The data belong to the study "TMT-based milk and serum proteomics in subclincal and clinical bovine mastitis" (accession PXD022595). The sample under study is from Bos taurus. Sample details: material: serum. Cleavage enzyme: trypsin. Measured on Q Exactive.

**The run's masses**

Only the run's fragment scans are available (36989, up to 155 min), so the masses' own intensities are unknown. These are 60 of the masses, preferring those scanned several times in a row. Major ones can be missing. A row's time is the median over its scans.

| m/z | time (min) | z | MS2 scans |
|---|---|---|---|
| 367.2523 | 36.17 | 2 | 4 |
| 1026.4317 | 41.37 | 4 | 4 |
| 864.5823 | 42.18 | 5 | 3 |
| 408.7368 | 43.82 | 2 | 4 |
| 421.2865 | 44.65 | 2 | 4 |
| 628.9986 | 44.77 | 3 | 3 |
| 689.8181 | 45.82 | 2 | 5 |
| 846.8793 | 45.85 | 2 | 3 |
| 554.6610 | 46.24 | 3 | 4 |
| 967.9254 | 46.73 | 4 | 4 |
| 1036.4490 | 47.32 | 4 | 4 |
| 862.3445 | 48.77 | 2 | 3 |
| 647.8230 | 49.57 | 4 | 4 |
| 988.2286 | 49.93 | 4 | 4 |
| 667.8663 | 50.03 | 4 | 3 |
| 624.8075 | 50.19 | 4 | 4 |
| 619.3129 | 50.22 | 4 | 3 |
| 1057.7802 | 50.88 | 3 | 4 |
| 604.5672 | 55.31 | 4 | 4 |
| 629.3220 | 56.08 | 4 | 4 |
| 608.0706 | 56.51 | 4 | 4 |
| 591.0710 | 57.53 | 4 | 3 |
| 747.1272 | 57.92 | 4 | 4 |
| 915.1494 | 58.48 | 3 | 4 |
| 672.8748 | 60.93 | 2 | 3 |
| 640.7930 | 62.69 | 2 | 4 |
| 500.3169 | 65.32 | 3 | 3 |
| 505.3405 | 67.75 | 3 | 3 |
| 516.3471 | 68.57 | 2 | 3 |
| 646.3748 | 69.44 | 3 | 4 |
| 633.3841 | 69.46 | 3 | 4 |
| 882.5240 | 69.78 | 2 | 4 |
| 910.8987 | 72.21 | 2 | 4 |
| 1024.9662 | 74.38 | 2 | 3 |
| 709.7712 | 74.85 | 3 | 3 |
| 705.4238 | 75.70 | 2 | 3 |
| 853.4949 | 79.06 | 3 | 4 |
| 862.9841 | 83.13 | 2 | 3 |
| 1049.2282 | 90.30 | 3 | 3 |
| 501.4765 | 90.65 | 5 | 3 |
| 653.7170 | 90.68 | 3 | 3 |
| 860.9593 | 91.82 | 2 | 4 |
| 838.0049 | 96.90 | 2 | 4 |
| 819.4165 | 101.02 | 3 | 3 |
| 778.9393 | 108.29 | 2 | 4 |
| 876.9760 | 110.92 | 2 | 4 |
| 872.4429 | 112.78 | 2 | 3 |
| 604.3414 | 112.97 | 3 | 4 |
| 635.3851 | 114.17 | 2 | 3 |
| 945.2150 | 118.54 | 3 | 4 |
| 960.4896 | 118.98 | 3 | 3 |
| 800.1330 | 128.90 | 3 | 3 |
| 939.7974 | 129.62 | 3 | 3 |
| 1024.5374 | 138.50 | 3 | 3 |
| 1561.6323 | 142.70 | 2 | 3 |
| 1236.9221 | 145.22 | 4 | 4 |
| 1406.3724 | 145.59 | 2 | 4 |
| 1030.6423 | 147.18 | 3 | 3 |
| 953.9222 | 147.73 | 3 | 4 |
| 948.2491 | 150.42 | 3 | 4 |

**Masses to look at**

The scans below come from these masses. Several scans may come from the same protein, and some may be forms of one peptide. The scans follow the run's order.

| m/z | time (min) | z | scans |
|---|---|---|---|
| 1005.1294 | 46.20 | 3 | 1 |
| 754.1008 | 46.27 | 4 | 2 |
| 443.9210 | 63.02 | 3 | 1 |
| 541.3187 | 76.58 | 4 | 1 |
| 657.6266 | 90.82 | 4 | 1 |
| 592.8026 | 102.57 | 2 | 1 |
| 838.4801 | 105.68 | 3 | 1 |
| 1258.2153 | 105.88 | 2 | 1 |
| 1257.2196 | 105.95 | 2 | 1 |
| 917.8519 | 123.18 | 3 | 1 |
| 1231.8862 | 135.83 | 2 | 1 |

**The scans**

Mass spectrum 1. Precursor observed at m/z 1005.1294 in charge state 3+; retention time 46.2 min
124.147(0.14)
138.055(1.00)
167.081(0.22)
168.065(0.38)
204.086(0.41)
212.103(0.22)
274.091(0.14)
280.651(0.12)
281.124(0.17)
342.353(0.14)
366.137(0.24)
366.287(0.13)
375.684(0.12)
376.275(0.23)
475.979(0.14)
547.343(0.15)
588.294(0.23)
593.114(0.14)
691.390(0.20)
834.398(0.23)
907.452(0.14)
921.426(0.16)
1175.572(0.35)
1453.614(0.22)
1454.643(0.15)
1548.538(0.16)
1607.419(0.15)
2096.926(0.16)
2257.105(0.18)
Candidate: [+229.1629]-SATC[+57.0215]NASTQSSEPNSSPGNESGSGNK[+229.1629] [strong, 90%]
Peak assignments: [(1175.572, "y10"), (376.275, "y1"), (588.294, "y10++"), (834.398, "b6"), (1453.614, "b12"), (691.390, "y5"), (921.426, "b7"), (547.343, "y3"), (907.452, "y7")]

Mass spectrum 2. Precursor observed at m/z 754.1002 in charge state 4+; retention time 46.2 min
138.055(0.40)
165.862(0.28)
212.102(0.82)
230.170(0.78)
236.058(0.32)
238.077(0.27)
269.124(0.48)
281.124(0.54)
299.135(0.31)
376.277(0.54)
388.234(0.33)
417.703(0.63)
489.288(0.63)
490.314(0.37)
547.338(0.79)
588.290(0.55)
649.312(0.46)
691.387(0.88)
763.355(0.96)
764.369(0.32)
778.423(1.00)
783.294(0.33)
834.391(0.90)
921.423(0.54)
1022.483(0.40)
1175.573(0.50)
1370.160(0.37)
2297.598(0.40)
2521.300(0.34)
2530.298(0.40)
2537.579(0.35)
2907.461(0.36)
The same neutral mass as scan 1, at another charge and at about the same time. The peaks in common include that scan's b6, b7, y1, y3, y5, y10 and y10++.
Candidate: [+229.1629]-SATC[+57.0215]NASTQSSEPNSSPGNESGSGNK[+229.1629] [very strong, 99%]
Peak assignments: [(778.423, "y6"), (763.355, "b5"), (834.391, "b6"), (691.387, "y5"), (212.102, "internal PN"), (547.338, "y3"), (230.170, "whole tag"), (489.288, "b3"), (588.290, "y10++"), (376.277, "y1"), (281.124, "internal PNS-H2O"), (921.423, "b7"), (1175.573, "y10"), (269.124, "internal PGN"), (649.312, "b4"), (1022.483, "b8"), (490.314, "y2"), (388.234, "b2"), (299.135, "internal PNS")]

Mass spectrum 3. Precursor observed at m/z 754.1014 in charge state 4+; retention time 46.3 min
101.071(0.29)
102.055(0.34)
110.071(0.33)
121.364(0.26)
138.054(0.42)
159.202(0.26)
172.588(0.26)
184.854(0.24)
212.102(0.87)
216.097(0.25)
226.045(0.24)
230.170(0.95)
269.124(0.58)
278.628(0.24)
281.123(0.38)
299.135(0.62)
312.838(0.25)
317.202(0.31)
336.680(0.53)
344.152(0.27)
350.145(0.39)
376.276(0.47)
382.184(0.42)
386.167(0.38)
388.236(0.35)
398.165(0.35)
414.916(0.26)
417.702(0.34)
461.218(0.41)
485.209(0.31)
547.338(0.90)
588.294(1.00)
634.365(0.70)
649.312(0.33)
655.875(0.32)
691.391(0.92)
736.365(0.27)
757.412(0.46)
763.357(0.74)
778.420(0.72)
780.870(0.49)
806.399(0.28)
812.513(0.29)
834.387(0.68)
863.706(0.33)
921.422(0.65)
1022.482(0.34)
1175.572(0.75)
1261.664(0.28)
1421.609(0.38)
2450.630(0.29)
Same precursor as scan 2 and at about the same time. Recurring here: scan 2's b7, b8, y1, y3, y5, y6, y10 and y10++.
Candidate: [+229.1629]-SATC[+57.0215]NASTQSSEPNSSPGNESGSGNK[+229.1629] [very strong, 99%]
Peak assignments: [(588.294, "y10++"), (230.170, "whole tag"), (691.391, "y5"), (547.338, "y3"), (212.102, "internal PN"), (1175.572, "y10"), (763.357, "b5"), (778.420, "y6"), (634.365, "y4"), (834.387, "b6"), (921.422, "b7"), (299.135, "internal PNS"), (269.124, "internal PGN"), (780.870, "y14++"), (376.276, "y1"), (281.123, "internal PNS-H2O"), (386.167, "internal PNSS"), (388.236, "b2"), (398.165, "internal PGNE"), (102.055, "Imm-E"), (1022.482, "b8"), (649.312, "b4"), (317.202, "b1"), (101.071, "Imm-Q"), (806.399, "a6"), (216.097, "internal QS")]

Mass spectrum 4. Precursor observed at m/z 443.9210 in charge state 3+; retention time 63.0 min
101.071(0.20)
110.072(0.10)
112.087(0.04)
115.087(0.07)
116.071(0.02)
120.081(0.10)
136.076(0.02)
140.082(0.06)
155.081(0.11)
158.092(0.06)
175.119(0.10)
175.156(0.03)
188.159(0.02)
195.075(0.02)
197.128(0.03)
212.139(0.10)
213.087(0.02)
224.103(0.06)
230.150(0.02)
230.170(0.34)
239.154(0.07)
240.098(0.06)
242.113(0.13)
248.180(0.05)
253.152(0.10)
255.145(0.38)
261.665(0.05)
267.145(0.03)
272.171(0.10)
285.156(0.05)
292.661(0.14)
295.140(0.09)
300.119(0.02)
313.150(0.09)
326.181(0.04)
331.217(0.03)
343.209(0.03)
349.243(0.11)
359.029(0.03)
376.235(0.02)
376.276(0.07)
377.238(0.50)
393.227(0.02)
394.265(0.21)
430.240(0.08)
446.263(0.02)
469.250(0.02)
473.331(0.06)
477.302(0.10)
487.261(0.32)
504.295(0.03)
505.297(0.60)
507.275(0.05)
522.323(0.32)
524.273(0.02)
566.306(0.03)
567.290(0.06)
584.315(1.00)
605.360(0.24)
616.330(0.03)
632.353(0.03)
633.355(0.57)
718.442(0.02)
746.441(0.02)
Candidate: [+229.1629]-FQQIPGSAPR [very strong, 99%]
Peak assignments: [(584.315, "y6"), (505.297, "b2"), (633.355, "b3"), (377.238, "b1"), (255.145, "y2-NH3"), (230.170, "whole tag"), (487.261, "y5"), (605.360, "a3"), (101.071, "Imm-Q"), (292.661, "y6++"), (242.113, "internal PGS"), (155.081, "internal PG"), (349.243, "a1"), (477.302, "a2"), (175.119, "y1"), (272.171, "y2"), (120.081, "Imm-F"), (313.150, "internal PGSA"), (430.240, "y4"), (224.103, "internal PGS-H2O"), (567.290, "y6-NH3"), (158.092, "y1-NH3"), (326.181, "y3-NH3"), (112.087, "Imm-R-NH3"), (343.209, "y3"), (616.330, "b3-NH3"), (566.306, "y6-H2O"), (746.441, "b4"), (718.442, "a4"), (469.250, "y5-H2O")]

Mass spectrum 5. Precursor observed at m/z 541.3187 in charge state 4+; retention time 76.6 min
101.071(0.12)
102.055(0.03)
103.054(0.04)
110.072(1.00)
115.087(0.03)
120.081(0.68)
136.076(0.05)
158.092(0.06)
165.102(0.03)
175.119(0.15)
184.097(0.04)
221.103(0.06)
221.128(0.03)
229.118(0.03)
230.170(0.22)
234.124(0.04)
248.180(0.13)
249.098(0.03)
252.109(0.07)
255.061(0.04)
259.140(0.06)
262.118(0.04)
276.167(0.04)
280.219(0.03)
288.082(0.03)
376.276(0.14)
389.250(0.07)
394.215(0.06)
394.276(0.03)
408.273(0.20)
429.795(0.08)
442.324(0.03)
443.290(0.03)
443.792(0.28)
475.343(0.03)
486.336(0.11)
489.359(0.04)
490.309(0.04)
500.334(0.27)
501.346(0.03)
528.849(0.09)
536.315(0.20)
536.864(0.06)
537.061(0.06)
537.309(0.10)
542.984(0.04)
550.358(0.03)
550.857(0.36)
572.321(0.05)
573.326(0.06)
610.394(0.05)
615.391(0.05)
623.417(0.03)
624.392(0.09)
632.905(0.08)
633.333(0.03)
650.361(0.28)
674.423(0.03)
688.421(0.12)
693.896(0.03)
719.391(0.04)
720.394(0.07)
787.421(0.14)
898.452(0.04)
Candidate: [+229.1629]-K[+229.1629]VEALTFQHNFLTR [very strong, 99%]
Peak assignments: [(110.072, "Imm-H"), (120.081, "Imm-F"), (550.857, "b6++"), (650.361, "y5"), (443.792, "b4++"), (500.334, "b5++"), (230.170, "whole tag"), (408.273, "b3++"), (536.315, "y4"), (175.119, "y1"), (787.421, "y6"), (688.421, "b8++"), (101.071, "Imm-Q"), (537.309, "prec-NH3++++ isotope"), (624.392, "b7++"), (252.109, "internal HN"), (389.250, "y3"), (537.061, "prec-NH3++++"), (394.215, "y6++"), (158.092, "y1-NH3"), (259.140, "y2-NH3"), (615.391, "b7-H2O++"), (234.124, "internal NF-CO"), (262.118, "internal NF"), (276.167, "y2"), (542.984, "b10+++"), (898.452, "y7-NH3"), (633.333, "y5-NH3"), (229.118, "internal VE"), (102.055, "Imm-E")]

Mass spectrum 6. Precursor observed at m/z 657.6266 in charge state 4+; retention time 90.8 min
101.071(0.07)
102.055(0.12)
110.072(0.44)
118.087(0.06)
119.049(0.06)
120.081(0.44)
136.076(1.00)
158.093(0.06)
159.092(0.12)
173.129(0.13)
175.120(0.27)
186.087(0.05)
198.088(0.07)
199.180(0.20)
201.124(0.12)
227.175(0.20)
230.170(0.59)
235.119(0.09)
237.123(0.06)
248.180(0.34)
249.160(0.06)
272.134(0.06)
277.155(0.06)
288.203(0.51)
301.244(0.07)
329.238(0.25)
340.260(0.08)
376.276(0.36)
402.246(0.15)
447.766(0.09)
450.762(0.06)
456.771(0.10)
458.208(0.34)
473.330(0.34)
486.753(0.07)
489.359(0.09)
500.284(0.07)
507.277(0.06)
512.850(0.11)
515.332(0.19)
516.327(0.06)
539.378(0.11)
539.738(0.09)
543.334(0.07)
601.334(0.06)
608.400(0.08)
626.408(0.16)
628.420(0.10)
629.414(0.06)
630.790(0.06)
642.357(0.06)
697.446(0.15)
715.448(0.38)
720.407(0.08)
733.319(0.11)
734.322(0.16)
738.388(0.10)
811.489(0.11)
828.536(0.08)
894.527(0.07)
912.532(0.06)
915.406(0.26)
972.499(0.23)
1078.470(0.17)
Candidate: [+229.1629]-VPLSANTYLLLIQPHHTPDLR [very strong, 99%]
Peak assignments: [(136.076, "Imm-Y"), (230.170, "whole tag"), (288.203, "y2"), (110.072, "Imm-H"), (175.120, "y1"), (329.238, "b1"), (972.499, "y8"), (626.408, "b4"), (697.446, "b5"), (539.378, "b3"), (811.489, "b6"), (738.388, "y6"), (340.260, "internal LLL"), (608.400, "b4-H2O"), (720.407, "y12++"), (486.753, "y8++"), (101.071, "Imm-Q"), (301.244, "a1"), (500.284, "y4"), (894.527, "b7-H2O"), (912.532, "b7"), (601.334, "y5"), (158.093, "y1-NH3")]

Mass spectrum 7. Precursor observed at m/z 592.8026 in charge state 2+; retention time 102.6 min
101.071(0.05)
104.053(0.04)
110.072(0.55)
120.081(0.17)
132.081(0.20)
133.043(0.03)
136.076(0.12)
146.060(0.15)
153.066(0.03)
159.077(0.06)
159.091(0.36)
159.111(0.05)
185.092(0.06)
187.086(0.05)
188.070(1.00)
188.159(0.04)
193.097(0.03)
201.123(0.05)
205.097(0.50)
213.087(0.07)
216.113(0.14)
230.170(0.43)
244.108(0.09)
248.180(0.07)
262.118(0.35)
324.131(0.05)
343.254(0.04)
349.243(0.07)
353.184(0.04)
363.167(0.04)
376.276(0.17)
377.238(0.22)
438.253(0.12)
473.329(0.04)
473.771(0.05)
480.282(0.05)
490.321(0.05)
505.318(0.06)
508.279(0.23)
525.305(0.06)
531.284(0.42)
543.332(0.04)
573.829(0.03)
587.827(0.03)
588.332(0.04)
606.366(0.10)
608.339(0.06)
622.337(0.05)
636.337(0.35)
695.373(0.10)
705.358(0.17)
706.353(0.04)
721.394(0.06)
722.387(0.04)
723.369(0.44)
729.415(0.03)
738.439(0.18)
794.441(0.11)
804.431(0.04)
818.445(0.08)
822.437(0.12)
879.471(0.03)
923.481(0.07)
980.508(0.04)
Candidate: [+229.1629]-FMQSVTGW [very strong, 99%]
Peak assignments: [(205.097, "y1"), (723.369, "b4"), (230.170, "whole tag"), (159.091, "Imm-W"), (262.118, "y2"), (636.337, "b3"), (508.279, "b2"), (377.238, "b1"), (120.081, "Imm-F"), (705.358, "b4-H2O"), (822.437, "b5"), (794.441, "a5"), (695.373, "a4"), (244.108, "y2-H2O"), (349.243, "a1"), (923.481, "b6"), (608.339, "a3"), (187.086, "y1-H2O"), (101.071, "Imm-Q"), (480.282, "a2"), (804.431, "b5-H2O"), (980.508, "b7"), (104.053, "Imm-M"), (363.167, "y3")]

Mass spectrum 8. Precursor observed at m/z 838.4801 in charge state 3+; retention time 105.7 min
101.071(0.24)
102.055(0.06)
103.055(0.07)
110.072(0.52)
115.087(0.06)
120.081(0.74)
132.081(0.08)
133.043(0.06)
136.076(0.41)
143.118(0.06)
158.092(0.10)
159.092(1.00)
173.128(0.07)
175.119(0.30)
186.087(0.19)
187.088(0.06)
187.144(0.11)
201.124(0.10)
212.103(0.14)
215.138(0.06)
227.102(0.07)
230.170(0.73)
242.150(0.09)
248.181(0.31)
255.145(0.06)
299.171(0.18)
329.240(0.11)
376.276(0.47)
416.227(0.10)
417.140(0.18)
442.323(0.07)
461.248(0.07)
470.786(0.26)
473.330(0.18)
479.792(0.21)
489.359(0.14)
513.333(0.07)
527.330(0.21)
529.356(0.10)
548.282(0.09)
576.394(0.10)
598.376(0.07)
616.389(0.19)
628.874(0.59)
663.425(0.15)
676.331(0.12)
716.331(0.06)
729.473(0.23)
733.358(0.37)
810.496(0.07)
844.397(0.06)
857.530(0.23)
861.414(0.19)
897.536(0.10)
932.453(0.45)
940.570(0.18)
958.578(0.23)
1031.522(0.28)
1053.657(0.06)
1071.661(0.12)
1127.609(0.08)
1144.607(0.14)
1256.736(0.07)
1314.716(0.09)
Candidate: [+229.1629]-VLSSLQTIQGLLVAQGGASSQAR [very strong, 99%]
Peak assignments: [(230.170, "whole tag"), (932.453, "y10"), (733.358, "y8"), (175.119, "y1"), (1031.522, "y11"), (101.071, "Imm-Q"), (857.530, "b6"), (729.473, "b5"), (958.578, "b7"), (861.414, "y9"), (616.389, "b4"), (186.087, "internal GGA"), (940.570, "b7-H2O"), (299.171, "internal IQG"), (1144.607, "y12"), (676.331, "y7"), (1071.661, "b8"), (329.240, "b1"), (158.092, "y1-NH3"), (529.356, "b3"), (548.282, "y5"), (1314.716, "y14"), (461.248, "y4"), (598.376, "b4-H2O"), (1256.736, "b10"), (442.323, "b2"), (716.331, "y8-NH3"), (844.397, "y9-NH3"), (1053.657, "b8-H2O")]

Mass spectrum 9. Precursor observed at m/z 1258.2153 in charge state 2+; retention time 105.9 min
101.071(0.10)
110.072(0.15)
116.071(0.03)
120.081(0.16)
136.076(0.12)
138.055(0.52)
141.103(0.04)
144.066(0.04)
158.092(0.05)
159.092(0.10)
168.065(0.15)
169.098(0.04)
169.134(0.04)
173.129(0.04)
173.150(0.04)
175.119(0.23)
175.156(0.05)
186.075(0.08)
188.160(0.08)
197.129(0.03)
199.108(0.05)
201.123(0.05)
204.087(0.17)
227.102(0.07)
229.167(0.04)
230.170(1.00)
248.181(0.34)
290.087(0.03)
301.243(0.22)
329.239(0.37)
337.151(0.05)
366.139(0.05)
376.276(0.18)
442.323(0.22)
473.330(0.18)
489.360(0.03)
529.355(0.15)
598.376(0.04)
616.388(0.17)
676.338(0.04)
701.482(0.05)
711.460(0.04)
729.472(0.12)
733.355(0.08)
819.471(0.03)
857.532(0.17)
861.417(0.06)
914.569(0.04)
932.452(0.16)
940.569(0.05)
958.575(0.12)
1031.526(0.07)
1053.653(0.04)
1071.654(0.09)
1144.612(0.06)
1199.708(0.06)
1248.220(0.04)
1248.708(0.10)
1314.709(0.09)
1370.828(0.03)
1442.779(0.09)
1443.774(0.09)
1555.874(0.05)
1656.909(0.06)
Candidate: [+229.1629]-VLSSLQTIQGLLVAQGGASSQAR via the M+2 peak [very strong, 99%]
Peak assignments: [(230.170, "whole tag"), (329.239, "b1"), (175.119, "y1"), (301.243, "a1"), (442.323, "b2"), (616.388, "b4"), (857.532, "b6"), (932.452, "y10"), (529.355, "b3"), (729.472, "b5"), (958.575, "b7"), (1248.708, "prec-NH3++"), (101.071, "Imm-Q"), (1314.709, "y14"), (1443.774, "y15 isotope"), (1442.779, "y15"), (1071.654, "b8"), (733.355, "y8"), (1031.526, "y11"), (861.417, "y9"), (1144.612, "y12"), (1199.708, "b9"), (1656.909, "y17"), (201.123, "internal LS"), (940.569, "b7-H2O"), (1555.874, "y16"), (158.092, "y1-NH3"), (1248.220, "prec-H2O++"), (598.376, "b4-H2O"), (711.460, "b5-H2O"), (1053.653, "b8-H2O"), (676.338, "y7"), (173.129, "internal LS-CO")]

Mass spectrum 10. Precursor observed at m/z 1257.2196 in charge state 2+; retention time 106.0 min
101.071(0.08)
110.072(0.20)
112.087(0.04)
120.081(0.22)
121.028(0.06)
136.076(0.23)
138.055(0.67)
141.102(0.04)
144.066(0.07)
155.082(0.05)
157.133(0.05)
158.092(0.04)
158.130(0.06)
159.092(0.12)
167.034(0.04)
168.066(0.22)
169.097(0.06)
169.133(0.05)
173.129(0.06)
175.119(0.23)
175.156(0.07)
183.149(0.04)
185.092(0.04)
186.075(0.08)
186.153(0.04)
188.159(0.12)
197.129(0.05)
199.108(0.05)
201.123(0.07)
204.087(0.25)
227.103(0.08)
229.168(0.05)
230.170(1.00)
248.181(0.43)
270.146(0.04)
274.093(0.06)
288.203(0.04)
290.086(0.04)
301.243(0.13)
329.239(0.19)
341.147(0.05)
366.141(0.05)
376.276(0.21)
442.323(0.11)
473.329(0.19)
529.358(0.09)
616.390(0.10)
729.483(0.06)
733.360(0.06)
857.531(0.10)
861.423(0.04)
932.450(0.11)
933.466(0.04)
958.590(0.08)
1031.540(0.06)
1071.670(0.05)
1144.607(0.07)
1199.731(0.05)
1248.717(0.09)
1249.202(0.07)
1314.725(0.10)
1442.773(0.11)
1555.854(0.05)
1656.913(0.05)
Same neutral mass as scan 8, at another charge and at about the same time. Shared peaks include scan 8's b8, y1, y8, y9, y10, y11, y12 and y14.
Candidate: [+229.1629]-VLSSLQTIQGLLVAQGGASSQAR [very strong, 99%]
Peak assignments: [(230.170, "whole tag"), (175.119, "y1"), (329.239, "b1"), (301.243, "a1"), (932.450, "y10"), (442.323, "b2"), (1442.773, "y15"), (616.390, "b4"), (857.531, "b6"), (1314.725, "y14"), (1248.717, "prec-NH3++"), (529.358, "b3"), (101.071, "Imm-Q"), (958.590, "b7"), (1144.607, "y12"), (733.360, "y8"), (729.483, "b5"), (1031.540, "y11"), (1656.913, "y17"), (1199.731, "b9"), (1555.854, "y16"), (1071.670, "b8"), (861.423, "y9"), (112.087, "Imm-R-NH3"), (158.092, "y1-NH3")]

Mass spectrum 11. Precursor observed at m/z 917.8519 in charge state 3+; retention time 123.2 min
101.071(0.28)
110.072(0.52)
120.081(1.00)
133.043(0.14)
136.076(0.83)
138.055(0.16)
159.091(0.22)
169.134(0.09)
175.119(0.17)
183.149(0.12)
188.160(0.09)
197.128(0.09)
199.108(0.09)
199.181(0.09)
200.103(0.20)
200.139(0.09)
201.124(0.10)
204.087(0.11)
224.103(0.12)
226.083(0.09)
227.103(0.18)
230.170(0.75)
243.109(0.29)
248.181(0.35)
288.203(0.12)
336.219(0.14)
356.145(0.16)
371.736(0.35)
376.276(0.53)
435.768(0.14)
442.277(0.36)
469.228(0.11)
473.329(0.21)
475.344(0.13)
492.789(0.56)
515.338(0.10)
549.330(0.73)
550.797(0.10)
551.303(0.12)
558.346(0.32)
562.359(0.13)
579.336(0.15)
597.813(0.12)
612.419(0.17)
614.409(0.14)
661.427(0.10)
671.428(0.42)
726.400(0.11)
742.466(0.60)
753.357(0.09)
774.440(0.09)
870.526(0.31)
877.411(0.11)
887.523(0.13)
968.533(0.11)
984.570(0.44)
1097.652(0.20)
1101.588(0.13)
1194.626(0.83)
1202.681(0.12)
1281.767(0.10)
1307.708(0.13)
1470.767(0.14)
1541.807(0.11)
Candidate: [+229.1629]-TLNLAQNLLAYLPEELFHPLGR [very strong, 99%]
Peak assignments: [(120.081, "Imm-F"), (1194.626, "y10"), (136.076, "Imm-Y"), (230.170, "whole tag"), (742.466, "b5"), (110.072, "Imm-H"), (984.570, "b7"), (671.428, "b4"), (442.277, "y4"), (558.346, "b3"), (870.526, "b6"), (243.109, "internal QN"), (101.071, "Imm-Q"), (200.103, "internal AQ"), (1097.652, "b8"), (227.103, "internal PE"), (175.119, "y1"), (356.145, "internal PEE"), (579.336, "y5"), (1470.767, "y12"), (1307.708, "y11"), (597.813, "y10++"), (1541.807, "y13"), (469.228, "internal LPEE"), (968.533, "y8"), (726.400, "y6"), (1281.767, "b10"), (199.108, "internal PE-CO"), (753.357, "internal PEELFH")]

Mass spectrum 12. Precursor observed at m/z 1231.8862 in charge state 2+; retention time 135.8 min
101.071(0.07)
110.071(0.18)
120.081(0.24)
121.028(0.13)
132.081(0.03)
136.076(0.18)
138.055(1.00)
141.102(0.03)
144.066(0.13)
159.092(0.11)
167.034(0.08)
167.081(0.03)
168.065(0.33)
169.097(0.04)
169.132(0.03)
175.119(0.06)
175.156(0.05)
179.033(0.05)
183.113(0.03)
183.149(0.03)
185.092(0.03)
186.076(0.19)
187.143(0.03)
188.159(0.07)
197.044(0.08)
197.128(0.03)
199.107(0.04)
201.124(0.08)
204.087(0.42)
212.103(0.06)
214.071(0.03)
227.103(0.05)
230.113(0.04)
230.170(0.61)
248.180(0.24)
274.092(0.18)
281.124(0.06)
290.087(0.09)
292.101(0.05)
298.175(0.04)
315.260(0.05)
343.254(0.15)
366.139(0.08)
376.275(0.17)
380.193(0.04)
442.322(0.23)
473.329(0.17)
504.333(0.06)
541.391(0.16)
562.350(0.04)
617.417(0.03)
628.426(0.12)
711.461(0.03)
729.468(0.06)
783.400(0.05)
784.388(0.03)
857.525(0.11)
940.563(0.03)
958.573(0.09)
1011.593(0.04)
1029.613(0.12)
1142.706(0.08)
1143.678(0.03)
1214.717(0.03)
Candidate: no confident match

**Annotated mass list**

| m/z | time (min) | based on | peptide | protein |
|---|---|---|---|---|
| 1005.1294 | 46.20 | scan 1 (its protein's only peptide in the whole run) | [+229.1629]-SATC[+57.0215]NASTQSSEPNSSPGNESGSGNK[+229.1629] | CHIA (rests on one peptide) |
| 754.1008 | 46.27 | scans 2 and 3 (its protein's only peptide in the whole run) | [+229.1629]-SATC[+57.0215]NASTQSSEPNSSPGNESGSGNK[+229.1629] | CHIA (rests on one peptide) |
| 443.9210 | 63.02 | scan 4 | [+229.1629]-FQQIPGSAPR | Ig-like domain-containing protein (A0A3Q1LWV8) |
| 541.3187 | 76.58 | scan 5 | [+229.1629]-K[+229.1629]VEALTFQHNFLTR | AGT |
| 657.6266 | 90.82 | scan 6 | [+229.1629]-VPLSANTYLLLIQPHHTPDLR | AGT |
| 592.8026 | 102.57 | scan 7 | [+229.1629]-FMQSVTGW | AGT |
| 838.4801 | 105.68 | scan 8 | [+229.1629]-VLSSLQTIQGLLVAQGGASSQAR | AGT |
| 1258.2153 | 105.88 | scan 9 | [+229.1629]-VLSSLQTIQGLLVAQGGASSQAR via the M+2 peak | AGT |
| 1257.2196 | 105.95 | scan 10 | [+229.1629]-VLSSLQTIQGLLVAQGGASSQAR | AGT |
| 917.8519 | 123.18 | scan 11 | [+229.1629]-TLNLAQNLLAYLPEELFHPLGR | CPN2 |
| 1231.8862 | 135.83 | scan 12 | unlabelled | - |

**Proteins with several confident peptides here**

- Scans 5, 6, 7, 8, 9 and 10: 4 peptides of Angiotensinogen (AGT, P01017). These scans cover residues 170-192, 245-252 and 325-359 of its 476 residues.